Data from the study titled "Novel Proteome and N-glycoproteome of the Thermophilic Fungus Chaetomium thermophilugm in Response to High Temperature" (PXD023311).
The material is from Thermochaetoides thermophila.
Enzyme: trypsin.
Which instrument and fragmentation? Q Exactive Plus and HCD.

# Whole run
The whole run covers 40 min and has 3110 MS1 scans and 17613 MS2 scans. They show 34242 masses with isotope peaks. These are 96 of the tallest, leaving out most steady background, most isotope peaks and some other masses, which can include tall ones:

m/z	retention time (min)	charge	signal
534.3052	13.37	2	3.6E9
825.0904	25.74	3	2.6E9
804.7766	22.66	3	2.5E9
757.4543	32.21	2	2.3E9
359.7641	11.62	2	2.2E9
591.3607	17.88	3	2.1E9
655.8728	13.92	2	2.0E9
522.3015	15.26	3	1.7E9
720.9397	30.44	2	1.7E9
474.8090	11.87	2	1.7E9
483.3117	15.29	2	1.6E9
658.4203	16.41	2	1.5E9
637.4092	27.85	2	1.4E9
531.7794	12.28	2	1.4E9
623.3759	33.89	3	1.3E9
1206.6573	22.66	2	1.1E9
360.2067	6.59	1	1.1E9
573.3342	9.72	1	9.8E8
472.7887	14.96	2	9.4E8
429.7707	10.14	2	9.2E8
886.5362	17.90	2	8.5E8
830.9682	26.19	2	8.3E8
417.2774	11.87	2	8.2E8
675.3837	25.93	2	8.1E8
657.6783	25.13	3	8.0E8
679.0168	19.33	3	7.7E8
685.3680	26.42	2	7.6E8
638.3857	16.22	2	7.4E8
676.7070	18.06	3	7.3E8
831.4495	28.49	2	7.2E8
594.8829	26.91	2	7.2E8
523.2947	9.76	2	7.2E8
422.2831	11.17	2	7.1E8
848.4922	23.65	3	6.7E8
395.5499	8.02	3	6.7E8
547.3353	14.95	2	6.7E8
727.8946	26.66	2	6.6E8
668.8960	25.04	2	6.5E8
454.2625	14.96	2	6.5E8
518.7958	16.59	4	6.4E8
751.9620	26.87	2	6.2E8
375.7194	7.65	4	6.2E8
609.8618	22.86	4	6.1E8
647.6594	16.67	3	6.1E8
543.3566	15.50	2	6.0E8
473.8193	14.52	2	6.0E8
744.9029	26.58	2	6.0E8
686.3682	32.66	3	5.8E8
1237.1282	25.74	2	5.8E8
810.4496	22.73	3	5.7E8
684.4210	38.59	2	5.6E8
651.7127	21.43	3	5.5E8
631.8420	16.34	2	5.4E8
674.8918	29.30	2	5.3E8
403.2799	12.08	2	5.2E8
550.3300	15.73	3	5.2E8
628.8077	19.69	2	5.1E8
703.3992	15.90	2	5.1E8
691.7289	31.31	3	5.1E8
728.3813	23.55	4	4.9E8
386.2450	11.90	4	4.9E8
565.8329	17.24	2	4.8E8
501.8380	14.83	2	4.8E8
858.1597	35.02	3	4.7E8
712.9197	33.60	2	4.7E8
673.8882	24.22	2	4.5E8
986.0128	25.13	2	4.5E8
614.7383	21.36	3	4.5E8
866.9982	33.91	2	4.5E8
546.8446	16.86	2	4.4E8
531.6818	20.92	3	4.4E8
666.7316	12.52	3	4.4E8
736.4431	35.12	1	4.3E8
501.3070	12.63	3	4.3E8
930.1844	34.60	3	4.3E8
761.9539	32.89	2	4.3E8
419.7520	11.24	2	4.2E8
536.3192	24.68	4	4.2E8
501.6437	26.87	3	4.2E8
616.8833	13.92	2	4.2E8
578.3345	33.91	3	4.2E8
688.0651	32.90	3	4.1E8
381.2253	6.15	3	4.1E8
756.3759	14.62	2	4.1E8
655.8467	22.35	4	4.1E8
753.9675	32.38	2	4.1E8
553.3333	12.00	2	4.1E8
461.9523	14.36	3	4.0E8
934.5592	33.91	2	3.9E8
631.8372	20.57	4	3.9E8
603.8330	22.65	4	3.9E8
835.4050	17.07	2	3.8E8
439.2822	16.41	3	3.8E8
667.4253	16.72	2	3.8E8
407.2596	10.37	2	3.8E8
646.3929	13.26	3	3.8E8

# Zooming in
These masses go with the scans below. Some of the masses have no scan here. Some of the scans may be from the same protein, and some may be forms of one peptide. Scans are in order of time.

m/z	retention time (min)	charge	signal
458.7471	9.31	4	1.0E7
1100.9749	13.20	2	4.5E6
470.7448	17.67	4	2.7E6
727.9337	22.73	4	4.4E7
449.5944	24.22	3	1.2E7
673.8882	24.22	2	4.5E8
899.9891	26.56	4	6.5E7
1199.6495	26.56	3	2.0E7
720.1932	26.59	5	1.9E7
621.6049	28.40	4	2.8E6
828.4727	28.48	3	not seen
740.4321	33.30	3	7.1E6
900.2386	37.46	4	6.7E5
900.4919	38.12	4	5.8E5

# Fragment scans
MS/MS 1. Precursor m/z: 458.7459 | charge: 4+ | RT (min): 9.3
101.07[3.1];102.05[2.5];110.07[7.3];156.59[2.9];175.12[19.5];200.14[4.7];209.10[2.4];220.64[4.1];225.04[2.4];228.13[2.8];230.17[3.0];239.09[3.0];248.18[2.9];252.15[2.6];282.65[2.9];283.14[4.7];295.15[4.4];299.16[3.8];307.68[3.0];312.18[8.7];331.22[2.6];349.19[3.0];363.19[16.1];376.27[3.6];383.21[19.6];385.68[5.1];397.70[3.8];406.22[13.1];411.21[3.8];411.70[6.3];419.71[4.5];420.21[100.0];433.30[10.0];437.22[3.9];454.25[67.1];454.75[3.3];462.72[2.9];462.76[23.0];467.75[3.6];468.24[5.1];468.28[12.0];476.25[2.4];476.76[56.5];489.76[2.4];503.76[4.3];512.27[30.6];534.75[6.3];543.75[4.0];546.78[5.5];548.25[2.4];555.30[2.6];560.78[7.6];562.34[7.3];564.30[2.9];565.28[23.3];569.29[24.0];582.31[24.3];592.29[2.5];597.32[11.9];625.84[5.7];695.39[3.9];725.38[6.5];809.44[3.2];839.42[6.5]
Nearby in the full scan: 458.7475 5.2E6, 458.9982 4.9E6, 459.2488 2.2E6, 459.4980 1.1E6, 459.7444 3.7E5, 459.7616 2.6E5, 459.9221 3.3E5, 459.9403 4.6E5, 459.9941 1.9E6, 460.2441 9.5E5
Interpreted peaks:
y1 +R 175.12
y2 +H 312.18
y2^2 156.59
y3 +A 383.21
y4 +A 454.25
y5 +Q 582.31
y6 +L 695.39
y7 +N 809.44
b1 +(+229.16)-T 331.22
b2 +H 468.28
b3 +E 597.32
b3^2 299.16
b4 +Q 725.38
b4^2 363.19
b5 +N 839.42
b5^2 420.21
b6^2 +L 476.76
b7^2 +A 512.27
b8^2 +N 569.29
b9^2 +L 625.84
y2-NH3 295.15
y4-NH3 437.22
y5-NH3 565.28
y5-NH3^2 283.14
b5-H2O^2 411.21
b5-NH3^2 411.70
b6-H2O^2 467.75
b6-NH3^2 468.24
b7-NH3^2 503.76
b8-NH3^2 560.78
int NL-CO 200.14
int AH 209.10
int NL 228.13
immonium Q 101.07
immonium E 102.05
immonium H 110.07
whole tag 230.17
Possible peptides:
1. (+229.16)-THEQNLANLQAAHR, probability 0.99
Source protein: Putative sequence-specific DNA binding protein (CTHT_0022340, G0S429, Chaetomium thermophilum)

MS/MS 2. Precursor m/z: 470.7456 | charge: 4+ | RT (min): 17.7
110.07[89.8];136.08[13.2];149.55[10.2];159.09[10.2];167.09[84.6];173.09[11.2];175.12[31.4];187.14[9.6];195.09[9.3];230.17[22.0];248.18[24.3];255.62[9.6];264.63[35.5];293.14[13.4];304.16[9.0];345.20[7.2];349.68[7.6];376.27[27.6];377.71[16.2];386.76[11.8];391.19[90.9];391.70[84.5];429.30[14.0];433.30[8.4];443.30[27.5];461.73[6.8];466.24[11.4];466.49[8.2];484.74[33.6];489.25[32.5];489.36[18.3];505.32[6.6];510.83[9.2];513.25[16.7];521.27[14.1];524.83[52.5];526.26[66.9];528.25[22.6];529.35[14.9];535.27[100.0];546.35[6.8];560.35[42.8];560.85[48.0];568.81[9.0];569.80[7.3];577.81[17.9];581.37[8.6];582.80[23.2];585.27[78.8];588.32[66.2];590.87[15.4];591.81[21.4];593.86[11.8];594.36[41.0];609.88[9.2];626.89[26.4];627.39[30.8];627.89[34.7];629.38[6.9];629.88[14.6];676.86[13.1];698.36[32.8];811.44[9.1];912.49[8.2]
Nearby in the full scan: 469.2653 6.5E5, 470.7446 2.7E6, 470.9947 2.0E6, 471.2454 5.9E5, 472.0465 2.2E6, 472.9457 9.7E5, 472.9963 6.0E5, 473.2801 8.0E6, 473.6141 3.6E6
Interpreted peaks:
y1 +R 175.12
y2 +E 304.16
y3 +S 391.19
y4 +H 528.25
y4^2 264.63
y5 +G 585.27
y5^2 293.14
y6 +L 698.36
y6^2 349.68
y7 +I 811.44
y8 +T 912.49
b1 +(+229.16)-D 345.20
b3 +SG 489.25
b4 +V 588.32
b5^2 +H(+57.02) 391.70
b6^2 +W 484.74
b7^2 +T 535.27
b8^2 +I 591.81
b10^2 +LG 676.86
y4-H2O^2 255.62
b7-H2O^2 526.26
b8-H2O^2 582.80
prec-H2O^4 466.24
prec-NH3^4 466.49
int GH-CO 167.09
int GH 195.09
immonium H 110.07
immonium W 159.09
whole tag 230.17
Possible peptides:
1. (+229.16)-DSGVH(+57.02)WTILGHSER, probability 0.90
Source protein: Triosephosphate isomerase (CTHT_0025650, G0S613, Chaetomium thermophilum)

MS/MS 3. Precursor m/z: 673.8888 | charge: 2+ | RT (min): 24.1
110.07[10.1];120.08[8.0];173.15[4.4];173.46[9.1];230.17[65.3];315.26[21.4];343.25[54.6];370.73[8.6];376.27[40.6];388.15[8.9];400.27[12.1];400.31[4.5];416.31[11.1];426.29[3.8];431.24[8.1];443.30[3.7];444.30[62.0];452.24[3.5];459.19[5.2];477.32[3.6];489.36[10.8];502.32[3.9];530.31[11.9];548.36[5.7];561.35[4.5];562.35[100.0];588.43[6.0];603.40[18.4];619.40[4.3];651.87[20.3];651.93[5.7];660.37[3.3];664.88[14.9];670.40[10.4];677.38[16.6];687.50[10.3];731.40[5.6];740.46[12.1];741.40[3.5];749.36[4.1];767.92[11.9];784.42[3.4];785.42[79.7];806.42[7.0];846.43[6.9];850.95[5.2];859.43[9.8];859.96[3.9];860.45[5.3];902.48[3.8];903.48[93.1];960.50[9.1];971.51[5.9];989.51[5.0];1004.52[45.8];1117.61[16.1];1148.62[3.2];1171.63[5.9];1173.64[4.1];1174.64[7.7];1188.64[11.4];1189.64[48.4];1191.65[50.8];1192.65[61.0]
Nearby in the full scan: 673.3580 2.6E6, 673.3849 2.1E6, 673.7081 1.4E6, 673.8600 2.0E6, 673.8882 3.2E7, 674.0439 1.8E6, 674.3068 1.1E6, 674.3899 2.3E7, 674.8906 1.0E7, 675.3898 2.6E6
Interpreted peaks:
y1 +K(+229.16) 376.27
y2 +W 562.35
y3 +D 677.38
y4 +E 806.42
y5 +P 903.48
y5^2 452.24
y6 +T 1004.52
b1 +(+229.16)-L 343.25
b2 +T 444.30
b4 +PE 670.40
b5 +D 785.42
b6 +W 971.51
b2-H2O 426.29
a1 315.26
a2 416.31
prec-H2O^2 664.88
whole tag 230.17
Possible peptides:
1. (+229.16)-LTPEDWK(+229.16), probability 0.99
Source protein: Triosephosphate isomerase (CTHT_0025650, G0S613, Chaetomium thermophilum)

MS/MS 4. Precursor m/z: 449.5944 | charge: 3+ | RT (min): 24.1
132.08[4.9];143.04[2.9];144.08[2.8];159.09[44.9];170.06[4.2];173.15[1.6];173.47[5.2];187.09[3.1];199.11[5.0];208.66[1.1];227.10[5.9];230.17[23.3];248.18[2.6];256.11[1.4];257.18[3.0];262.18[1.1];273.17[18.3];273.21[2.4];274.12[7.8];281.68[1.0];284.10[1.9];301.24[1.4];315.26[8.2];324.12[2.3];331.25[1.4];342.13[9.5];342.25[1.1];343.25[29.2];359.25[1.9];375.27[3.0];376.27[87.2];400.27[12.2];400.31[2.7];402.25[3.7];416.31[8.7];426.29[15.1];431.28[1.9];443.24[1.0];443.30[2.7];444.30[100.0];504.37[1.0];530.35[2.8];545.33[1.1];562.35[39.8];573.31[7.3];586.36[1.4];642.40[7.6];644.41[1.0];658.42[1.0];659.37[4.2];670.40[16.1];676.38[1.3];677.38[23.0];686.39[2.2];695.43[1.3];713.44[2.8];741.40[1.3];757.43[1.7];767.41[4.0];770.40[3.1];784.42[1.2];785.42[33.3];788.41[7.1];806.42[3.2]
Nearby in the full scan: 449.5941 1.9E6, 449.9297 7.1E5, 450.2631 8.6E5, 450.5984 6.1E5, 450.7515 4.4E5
The same neutral mass as scan 3, at another charge and at about the same time. The peaks in common include scan 3's b1, b2, b4, b5, y1, y2, y3 and y4.
Interpreted peaks:
y1 +K(+229.16) 376.27
y2 +W 562.35
y2^2 281.68
y3 +D 677.38
y4 +E 806.42
b1 +(+229.16)-L 343.25
b2 +T 444.30
b4 +PE 670.40
b5 +D 785.42
y1-NH3 359.25
y2-NH3 545.33
y2-NH3^2 273.17
y3-H2O 659.37
y4-H2O 788.41
y5-H2O^2 443.24
b2-H2O 426.29
b5-H2O 767.41
a1 315.26
a2 416.31
a4 642.40
a5 757.43
int TP 199.11
int PE 227.10
int PED-H2O 324.12
int PED 342.13
immonium W 159.09
whole tag 230.17
Possible peptides:
1. (+229.16)-LTPEDWK(+229.16), probability 0.99
Source protein: Triosephosphate isomerase (CTHT_0025650, G0S613, Chaetomium thermophilum)

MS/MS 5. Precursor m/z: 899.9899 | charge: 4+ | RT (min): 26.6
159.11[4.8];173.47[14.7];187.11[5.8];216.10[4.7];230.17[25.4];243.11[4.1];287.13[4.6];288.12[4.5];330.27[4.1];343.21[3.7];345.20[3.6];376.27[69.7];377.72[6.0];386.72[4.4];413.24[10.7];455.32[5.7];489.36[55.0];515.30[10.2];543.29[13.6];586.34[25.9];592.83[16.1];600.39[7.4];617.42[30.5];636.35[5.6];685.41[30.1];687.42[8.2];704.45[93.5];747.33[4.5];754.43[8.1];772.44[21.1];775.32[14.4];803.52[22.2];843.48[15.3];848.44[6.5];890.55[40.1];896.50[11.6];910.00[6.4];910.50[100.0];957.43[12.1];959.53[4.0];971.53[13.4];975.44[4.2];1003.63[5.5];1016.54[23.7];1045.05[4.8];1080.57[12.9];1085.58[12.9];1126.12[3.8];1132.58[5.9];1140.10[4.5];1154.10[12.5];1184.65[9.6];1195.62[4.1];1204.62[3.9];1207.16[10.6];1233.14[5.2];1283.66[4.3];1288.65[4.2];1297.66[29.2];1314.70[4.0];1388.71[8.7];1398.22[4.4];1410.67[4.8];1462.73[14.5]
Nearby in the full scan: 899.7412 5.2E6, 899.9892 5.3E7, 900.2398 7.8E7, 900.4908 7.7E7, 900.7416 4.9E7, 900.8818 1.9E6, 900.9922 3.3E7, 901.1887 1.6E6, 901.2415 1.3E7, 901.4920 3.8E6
Interpreted peaks:
y1 +K(+229.16) 376.27
y2 +L 489.36
y3 +Q 617.42
y4 +S 704.45
y5 +V 803.52
y6 +S 890.55
y7 +I 1003.63
y18^2 1207.16
b3 +(+229.16)-EGV 515.30
b4 +A 586.34
b5 +V 685.41
b6 +S 772.44
b7 +A 843.48
b8 +Q 971.53
b9 +N 1085.58
b10 +V 1184.65
b12 +YD 1462.73
b13^2 +K(+229.16) 910.50
b15^2 +PN(+0.98) 1016.54
b16^2 +G 1045.05
b17^2 +A 1080.57
b18^2 +F 1154.10
b19^2 +T 1204.62
b20^2 +G 1233.14
b21^2 +E 1297.66
y3-NH3 600.39
y4-NH3 687.42
b6-H2O 754.43
b19-H2O^2 1195.62
b21-H2O^2 1288.65
b23-H2O^2 1388.71
int VS-CO 159.11
int VS 187.11
int SQ 216.10
int QN 243.11
int SAQ 287.13
int TGE 288.12
int K(+229.16)P 455.32
int YDK(+229.16) 636.35
whole tag 230.17
Possible peptides:
1. (+229.16)-EGVAVSAQNVYDK(+229.16)PN(+0.98)GAFTGEISVSQLK(+229.16), probability 0.95
Source protein: Triosephosphate isomerase (CTHT_0025650, G0S613, Chaetomium thermophilum)

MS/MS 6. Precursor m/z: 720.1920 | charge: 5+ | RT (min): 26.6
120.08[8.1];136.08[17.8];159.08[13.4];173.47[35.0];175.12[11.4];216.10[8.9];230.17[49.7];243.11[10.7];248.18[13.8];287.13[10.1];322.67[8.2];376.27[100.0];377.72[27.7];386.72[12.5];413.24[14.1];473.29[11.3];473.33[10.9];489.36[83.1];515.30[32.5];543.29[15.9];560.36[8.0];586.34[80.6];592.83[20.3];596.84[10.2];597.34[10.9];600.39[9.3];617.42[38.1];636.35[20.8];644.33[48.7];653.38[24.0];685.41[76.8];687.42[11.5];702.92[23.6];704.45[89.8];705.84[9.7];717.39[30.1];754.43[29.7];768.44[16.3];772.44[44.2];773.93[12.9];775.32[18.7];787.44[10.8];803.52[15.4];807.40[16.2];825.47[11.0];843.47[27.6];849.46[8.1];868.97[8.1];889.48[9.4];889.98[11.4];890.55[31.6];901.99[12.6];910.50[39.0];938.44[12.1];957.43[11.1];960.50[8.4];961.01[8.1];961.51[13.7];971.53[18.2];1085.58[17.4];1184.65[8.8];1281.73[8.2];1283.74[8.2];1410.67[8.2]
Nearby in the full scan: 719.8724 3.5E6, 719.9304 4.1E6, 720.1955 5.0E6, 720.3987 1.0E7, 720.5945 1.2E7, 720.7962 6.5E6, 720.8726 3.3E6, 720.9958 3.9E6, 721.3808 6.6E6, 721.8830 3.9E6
The same neutral mass as scan 5, at another charge and at about the same time. The peaks in common include scan 5's b10, b13^2, y1, y2, y3, y4, y5 and y6.
Interpreted peaks:
y1 +K(+229.16) 376.27
y2 +L 489.36
y3 +Q 617.42
y4 +S 704.45
y5 +V 803.52
y6 +S 890.55
y15^2 889.48
b3 +(+229.16)-EGV 515.30
b4 +A 586.34
b5 +V 685.41
b6 +S 772.44
b7 +A 843.47
b8 +Q 971.53
b9 +N 1085.58
b10 +V 1184.65
b13^2 +YDK(+229.16) 910.50
y3-NH3 600.39
y4-NH3 687.42
b6-H2O 754.43
b7-H2O 825.47
b13-NH3^2 901.99
int SA 159.08
int SQ 216.10
int QN 243.11
int SAQ 287.13
int DK(+229.16) 473.29
int YDK(+229.16) 636.35
immonium F 120.08
immonium Y 136.08
whole tag 230.17
y15^2+i 889.98
Possible peptides:
1. (+229.16)-EGVAVSAQNVYDK(+229.16)PN(+0.98)GAFTGEISVSQLK(+229.16), probability 0.85
2. something unlisted, probability 0.15
Source protein: Triosephosphate isomerase (CTHT_0025650, G0S613, Chaetomium thermophilum)

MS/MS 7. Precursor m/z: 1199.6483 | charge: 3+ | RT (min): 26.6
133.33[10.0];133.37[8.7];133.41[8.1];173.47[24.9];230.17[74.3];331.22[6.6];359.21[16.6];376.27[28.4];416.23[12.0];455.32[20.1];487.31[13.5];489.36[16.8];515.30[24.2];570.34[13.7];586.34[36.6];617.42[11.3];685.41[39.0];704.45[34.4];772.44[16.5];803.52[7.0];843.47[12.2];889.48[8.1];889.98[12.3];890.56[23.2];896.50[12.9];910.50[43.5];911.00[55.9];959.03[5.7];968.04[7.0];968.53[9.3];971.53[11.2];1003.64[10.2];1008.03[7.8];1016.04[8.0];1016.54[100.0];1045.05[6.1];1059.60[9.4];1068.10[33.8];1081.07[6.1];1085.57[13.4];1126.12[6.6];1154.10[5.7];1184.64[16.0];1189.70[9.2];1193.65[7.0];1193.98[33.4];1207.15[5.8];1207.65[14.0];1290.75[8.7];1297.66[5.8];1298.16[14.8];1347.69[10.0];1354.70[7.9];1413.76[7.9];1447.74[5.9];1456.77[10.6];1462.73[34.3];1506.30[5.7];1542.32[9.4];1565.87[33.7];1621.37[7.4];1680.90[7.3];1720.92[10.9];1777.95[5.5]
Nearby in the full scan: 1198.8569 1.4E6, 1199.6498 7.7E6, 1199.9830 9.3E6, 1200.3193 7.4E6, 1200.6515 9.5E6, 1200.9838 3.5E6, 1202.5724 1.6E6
Same neutral mass as scan 6, at another charge and at about the same time. Recurring here: scan 6's b13^2, y1, y2, y3, y4, y5, y6 and y15^2.
Interpreted peaks:
y1 +K(+229.16) 376.27
y2 +L 489.36
y3 +Q 617.42
y4 +S 704.45
y5 +V 803.52
y6 +S 890.56
y7 +I 1003.64
y9 +GE 1189.70
y10 +T 1290.75
y13 +GAF 1565.87
y14 +N(+0.98) 1680.90
y15 +P 1777.95
y15^2 889.48
y16^2 +K(+229.16) 1068.10
y18^2 +YD 1207.15
y23^2 1456.77
y24^2 +V 1506.30
b1 +(+229.16)-E 359.21
b2 +G 416.23
b3 +V 515.30
b4 +A 586.34
b5 +V 685.41
b6 +S 772.44
b7 +A 843.47
b8 +Q 971.53
b9 +N 1085.57
b10 +V 1184.64
b12 +YD 1462.73
b13^2 +K(+229.16) 910.50
b14^2 +P 959.03
b15^2 +N(+0.98) 1016.54
b16^2 +G 1045.05
b18^2 +AF 1154.10
b21^2 +TGE 1297.66
b15-NH3^2 1008.03
a1 331.22
a3 487.31
prec-H2O^3 1193.65
prec-NH3^3 1193.98
int K(+229.16)P 455.32
int DK(+229.16)P 570.34
whole tag 230.17
y15^2+i 889.98
b13^2+i 911.00
y18^2+i 1207.65
b21^2+i 1298.16
Possible peptides:
1. (+229.16)-EGVAVSAQNVYDK(+229.16)PN(+0.98)GAFTGEISVSQLK(+229.16), probability 0.99
Source protein: Triosephosphate isomerase (CTHT_0025650, G0S613, Chaetomium thermophilum)

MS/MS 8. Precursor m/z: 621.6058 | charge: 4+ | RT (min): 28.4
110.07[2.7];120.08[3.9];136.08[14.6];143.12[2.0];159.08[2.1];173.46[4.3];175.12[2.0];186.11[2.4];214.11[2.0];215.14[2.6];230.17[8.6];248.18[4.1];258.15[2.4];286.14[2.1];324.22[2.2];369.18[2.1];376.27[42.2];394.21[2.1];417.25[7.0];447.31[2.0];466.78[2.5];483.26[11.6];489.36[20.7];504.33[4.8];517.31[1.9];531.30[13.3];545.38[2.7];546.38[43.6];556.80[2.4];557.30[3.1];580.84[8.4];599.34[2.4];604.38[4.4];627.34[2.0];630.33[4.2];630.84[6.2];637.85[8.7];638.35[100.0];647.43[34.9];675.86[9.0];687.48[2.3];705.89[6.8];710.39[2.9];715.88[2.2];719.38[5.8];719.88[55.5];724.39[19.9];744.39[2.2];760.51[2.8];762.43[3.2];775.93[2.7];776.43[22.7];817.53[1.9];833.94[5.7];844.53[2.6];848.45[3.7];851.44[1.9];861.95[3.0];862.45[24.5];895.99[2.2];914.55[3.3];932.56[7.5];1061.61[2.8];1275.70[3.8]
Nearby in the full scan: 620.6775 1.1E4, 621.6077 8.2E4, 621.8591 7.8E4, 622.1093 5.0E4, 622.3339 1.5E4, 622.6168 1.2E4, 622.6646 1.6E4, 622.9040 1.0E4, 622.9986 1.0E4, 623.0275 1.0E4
Interpreted peaks:
y1 +K(+229.16) 376.27
y2 +L 489.36
y3 +G 546.38
y4 +T 647.43
y4^2 324.22
y5 +L 760.51
y6 +G 817.53
b3^2 +(+229.16)-K(+229.16)MD 417.25
b4 +V 932.56
b4^2 466.78
b5 +E 1061.61
b5^2 531.30
b6^2 +V 580.84
b7 +D 1275.70
b7^2 638.35
b8^2 +Y 719.88
b9^2 +L 776.43
b10^2 +N(+0.98) 833.94
b11^2 +G 862.45
b4-H2O 914.55
int TG 159.08
int LT 215.14
int LN(+0.98)G 286.14
immonium Y 136.08
whole tag 230.17
Possible peptides:
1. (+229.16)-K(+229.16)MDVEVDYLN(+0.98)GLTGLK(+229.16), probability 0.95
Source protein: phenylalanine--tRNA ligase (CTHT_0024970, G0S5P2, Chaetomium thermophilum)

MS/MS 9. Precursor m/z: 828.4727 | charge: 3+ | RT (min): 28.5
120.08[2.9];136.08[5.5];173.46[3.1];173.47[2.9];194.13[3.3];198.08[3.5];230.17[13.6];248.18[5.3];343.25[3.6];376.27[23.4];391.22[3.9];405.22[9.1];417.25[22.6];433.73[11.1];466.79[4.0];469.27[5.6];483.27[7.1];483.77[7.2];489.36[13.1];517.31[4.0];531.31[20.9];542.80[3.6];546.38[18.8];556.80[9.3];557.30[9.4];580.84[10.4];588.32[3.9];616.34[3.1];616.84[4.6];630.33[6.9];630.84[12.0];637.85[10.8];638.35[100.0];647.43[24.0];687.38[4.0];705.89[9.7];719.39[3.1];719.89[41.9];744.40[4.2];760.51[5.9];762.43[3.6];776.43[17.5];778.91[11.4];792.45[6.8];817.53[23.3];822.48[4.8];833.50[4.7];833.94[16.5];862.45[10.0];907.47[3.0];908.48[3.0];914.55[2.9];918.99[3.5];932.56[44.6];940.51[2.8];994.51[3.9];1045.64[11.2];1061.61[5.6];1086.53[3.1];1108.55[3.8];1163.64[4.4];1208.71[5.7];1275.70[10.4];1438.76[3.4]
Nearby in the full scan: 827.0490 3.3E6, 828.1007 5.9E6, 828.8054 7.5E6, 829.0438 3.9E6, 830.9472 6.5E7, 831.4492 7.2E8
The same neutral mass as scan 8, at another charge and at about the same time. The peaks in common include that scan's b10^2, b11^2, y1, y2, y3, y4, y5 and y6.
Interpreted peaks:
y1 +K(+229.16) 376.27
y2 +L 489.36
y3 +G 546.38
y4 +T 647.43
y5 +L 760.51
y6 +G 817.53
y8 +LN(+0.98) 1045.64
y9 +Y 1208.71
b3 +(+229.16)-K(+229.16)MD 833.50
b3^2 417.25
b4 +V 932.56
b4^2 466.79
b5 +E 1061.61
b5^2 531.31
b6^2 +V 580.84
b7 +D 1275.70
b7^2 638.35
b8 +Y 1438.76
b8^2 719.89
b9^2 +L 776.43
b10^2 +N(+0.98) 833.94
b11^2 +G 862.45
b12^2 +L 918.99
b4-H2O 914.55
prec-H2O^3 822.48
immonium Y 136.08
whole tag 230.17
Possible peptides:
1. (+229.16)-K(+229.16)MDVEVDYLN(+0.98)GLTGLK(+229.16), probability 0.98
Source protein: phenylalanine--tRNA ligase (CTHT_0024970, G0S5P2, Chaetomium thermophilum)

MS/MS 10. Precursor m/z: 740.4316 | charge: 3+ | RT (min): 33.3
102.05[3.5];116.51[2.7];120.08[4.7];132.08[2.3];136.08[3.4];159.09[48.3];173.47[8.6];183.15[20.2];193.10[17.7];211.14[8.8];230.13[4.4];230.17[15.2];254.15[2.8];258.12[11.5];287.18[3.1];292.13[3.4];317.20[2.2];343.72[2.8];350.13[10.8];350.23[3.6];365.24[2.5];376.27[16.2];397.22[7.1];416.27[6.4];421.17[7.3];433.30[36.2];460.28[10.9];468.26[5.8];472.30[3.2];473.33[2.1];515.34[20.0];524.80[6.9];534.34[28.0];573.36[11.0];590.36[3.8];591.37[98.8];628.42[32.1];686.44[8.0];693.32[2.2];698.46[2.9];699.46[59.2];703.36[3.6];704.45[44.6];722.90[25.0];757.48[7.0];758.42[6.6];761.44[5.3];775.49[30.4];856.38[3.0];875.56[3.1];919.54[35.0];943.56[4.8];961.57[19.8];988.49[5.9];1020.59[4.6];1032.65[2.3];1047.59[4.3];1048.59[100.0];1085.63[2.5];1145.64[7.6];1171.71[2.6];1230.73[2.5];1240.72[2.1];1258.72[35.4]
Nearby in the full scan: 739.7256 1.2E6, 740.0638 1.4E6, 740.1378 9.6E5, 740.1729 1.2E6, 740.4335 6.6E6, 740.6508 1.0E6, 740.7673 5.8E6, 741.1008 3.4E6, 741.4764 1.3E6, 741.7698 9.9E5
Interpreted peaks: none
Possible peptides: no confident match

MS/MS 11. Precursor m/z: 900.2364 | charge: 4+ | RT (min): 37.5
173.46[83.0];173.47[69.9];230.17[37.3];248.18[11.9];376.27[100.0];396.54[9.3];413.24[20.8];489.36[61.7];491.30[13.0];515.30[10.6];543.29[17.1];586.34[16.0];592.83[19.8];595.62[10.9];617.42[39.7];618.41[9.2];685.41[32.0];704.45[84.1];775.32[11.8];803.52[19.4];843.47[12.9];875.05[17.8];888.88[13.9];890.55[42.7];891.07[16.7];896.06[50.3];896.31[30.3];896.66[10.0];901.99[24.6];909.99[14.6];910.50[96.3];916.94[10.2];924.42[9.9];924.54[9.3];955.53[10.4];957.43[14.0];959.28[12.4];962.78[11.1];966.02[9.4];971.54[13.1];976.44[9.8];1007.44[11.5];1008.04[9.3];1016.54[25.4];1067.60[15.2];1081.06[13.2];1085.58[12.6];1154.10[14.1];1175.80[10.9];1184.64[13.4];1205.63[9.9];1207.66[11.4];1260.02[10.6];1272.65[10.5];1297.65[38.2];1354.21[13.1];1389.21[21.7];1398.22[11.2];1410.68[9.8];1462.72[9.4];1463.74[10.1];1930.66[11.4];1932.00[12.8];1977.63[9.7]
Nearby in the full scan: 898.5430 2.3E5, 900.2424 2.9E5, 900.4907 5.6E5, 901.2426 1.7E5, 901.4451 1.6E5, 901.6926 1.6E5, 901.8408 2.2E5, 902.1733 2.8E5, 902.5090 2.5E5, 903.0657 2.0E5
Interpreted peaks:
y1 +K(+229.16) 376.27
y2 +L 489.36
y3 +Q 617.42
y4 +S 704.45
y5 +V 803.52
y6 +S 890.55
b3 +(+229.16)-EGV 515.30
b4 +A 586.34
b5 +V 685.41
b7 +SA 843.47
b8 +Q 971.54
b9 +N 1085.58
b10 +V 1184.64
b12 +YD 1462.72
b13^2 +K(+229.16) 910.50
b15^2 +PN(+0.98) 1016.54
b18^2 +GAF 1154.10
b21^2 +TGE 1297.65
b22^2 +I 1354.21
b13-NH3^2 901.99
b15-NH3^2 1008.04
b23-NH3^2 1389.21
whole tag 230.17
Possible peptides:
1. (+229.16)-EGVAVSAQNVYDK(+229.16)PN(+0.98)GAFTGEISVSQLK(+229.16) at M+1, probability 0.90
Source protein: Triosephosphate isomerase (CTHT_0025650, G0S613, Chaetomium thermophilum)

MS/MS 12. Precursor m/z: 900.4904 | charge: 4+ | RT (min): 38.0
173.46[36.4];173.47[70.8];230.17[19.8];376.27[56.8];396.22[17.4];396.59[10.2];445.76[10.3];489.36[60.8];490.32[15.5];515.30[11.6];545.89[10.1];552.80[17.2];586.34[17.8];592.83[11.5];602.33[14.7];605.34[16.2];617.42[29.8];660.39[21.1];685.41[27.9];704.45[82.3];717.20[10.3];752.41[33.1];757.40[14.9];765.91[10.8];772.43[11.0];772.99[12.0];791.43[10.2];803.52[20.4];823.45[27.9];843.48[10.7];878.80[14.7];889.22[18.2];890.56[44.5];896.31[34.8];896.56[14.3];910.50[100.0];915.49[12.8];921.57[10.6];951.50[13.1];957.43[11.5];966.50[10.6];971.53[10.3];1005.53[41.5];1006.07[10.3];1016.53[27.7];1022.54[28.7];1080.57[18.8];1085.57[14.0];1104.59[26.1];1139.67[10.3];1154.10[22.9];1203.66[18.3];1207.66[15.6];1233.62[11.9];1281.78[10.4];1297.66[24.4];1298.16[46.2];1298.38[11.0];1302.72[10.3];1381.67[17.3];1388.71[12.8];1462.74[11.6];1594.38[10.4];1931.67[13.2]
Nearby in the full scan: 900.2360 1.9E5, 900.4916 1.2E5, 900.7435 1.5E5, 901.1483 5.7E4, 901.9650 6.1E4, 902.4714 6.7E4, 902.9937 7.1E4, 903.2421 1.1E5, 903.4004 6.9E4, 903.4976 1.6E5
Interpreted peaks:
y1 +K(+229.16) 376.27
y2 +L 489.36
y3 +Q 617.42
y4 +S 704.45
y5 +V 803.52
b3 +(+229.16)-EGV 515.30
b4 +A 586.34
b5 +V 685.41
b6 +S 772.43
b7 +A 843.48
b8 +Q 971.53
b9 +N 1085.57
b12 +VYD 1462.74
b13^2 +K(+229.16) 910.50
b15^2 +PN(+0.98) 1016.53
b17^2 +GA 1080.57
b18^2 +F 1154.10
b21^2 +TGE 1297.66
b23-H2O^2 1388.71
whole tag 230.17
b21^2+i 1298.16
Possible peptides:
1. (+229.16)-EGVAVSAQNVYDK(+229.16)PN(+0.98)GAFTGEISVSQLK(+229.16) at M+2, probability 0.90
Source protein: Triosephosphate isomerase (CTHT_0025650, G0S613, Chaetomium thermophilum)

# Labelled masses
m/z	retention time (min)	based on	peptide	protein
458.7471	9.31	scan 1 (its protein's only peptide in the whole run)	(+229.16)-THEQNLANLQAAHR	Putative sequence-specific DNA binding protein (G0S429) (rests on one peptide)
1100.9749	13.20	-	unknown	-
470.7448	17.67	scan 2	(+229.16)-DSGVH(+57.02)WTILGHSER	Triosephosphate isomerase (G0S613)
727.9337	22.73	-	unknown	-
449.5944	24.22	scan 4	(+229.16)-LTPEDWK(+229.16)	Triosephosphate isomerase (G0S613)
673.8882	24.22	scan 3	(+229.16)-LTPEDWK(+229.16)	Triosephosphate isomerase (G0S613)
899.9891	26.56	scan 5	(+229.16)-EGVAVSAQNVYDK(+229.16)PN(+0.98)GAFTGEISVSQLK(+229.16)	Triosephosphate isomerase (G0S613)
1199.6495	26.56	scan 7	(+229.16)-EGVAVSAQNVYDK(+229.16)PN(+0.98)GAFTGEISVSQLK(+229.16)	Triosephosphate isomerase (G0S613)
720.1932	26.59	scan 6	(+229.16)-EGVAVSAQNVYDK(+229.16)PN(+0.98)GAFTGEISVSQLK(+229.16)	Triosephosphate isomerase (G0S613)
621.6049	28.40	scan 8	(+229.16)-K(+229.16)MDVEVDYLN(+0.98)GLTGLK(+229.16)	phenylalanine--tRNA ligase (G0S5P2)
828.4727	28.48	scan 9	(+229.16)-K(+229.16)MDVEVDYLN(+0.98)GLTGLK(+229.16)	phenylalanine--tRNA ligase (G0S5P2)
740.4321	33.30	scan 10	unknown	-
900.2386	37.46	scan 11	(+229.16)-EGVAVSAQNVYDK(+229.16)PN(+0.98)GAFTGEISVSQLK(+229.16) at M+1	Triosephosphate isomerase (G0S613)
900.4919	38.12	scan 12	(+229.16)-EGVAVSAQNVYDK(+229.16)PN(+0.98)GAFTGEISVSQLK(+229.16) at M+2	Triosephosphate isomerase (G0S613)

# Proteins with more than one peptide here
- Scans 2, 3, 4, 5, 6, 7, 11 and 12: 3 peptides of Triosephosphate isomerase (CTHT_0025650, G0S613, Chaetomium thermophilum). These scans cover residues 57-98 and 154-160 of its 250 residues.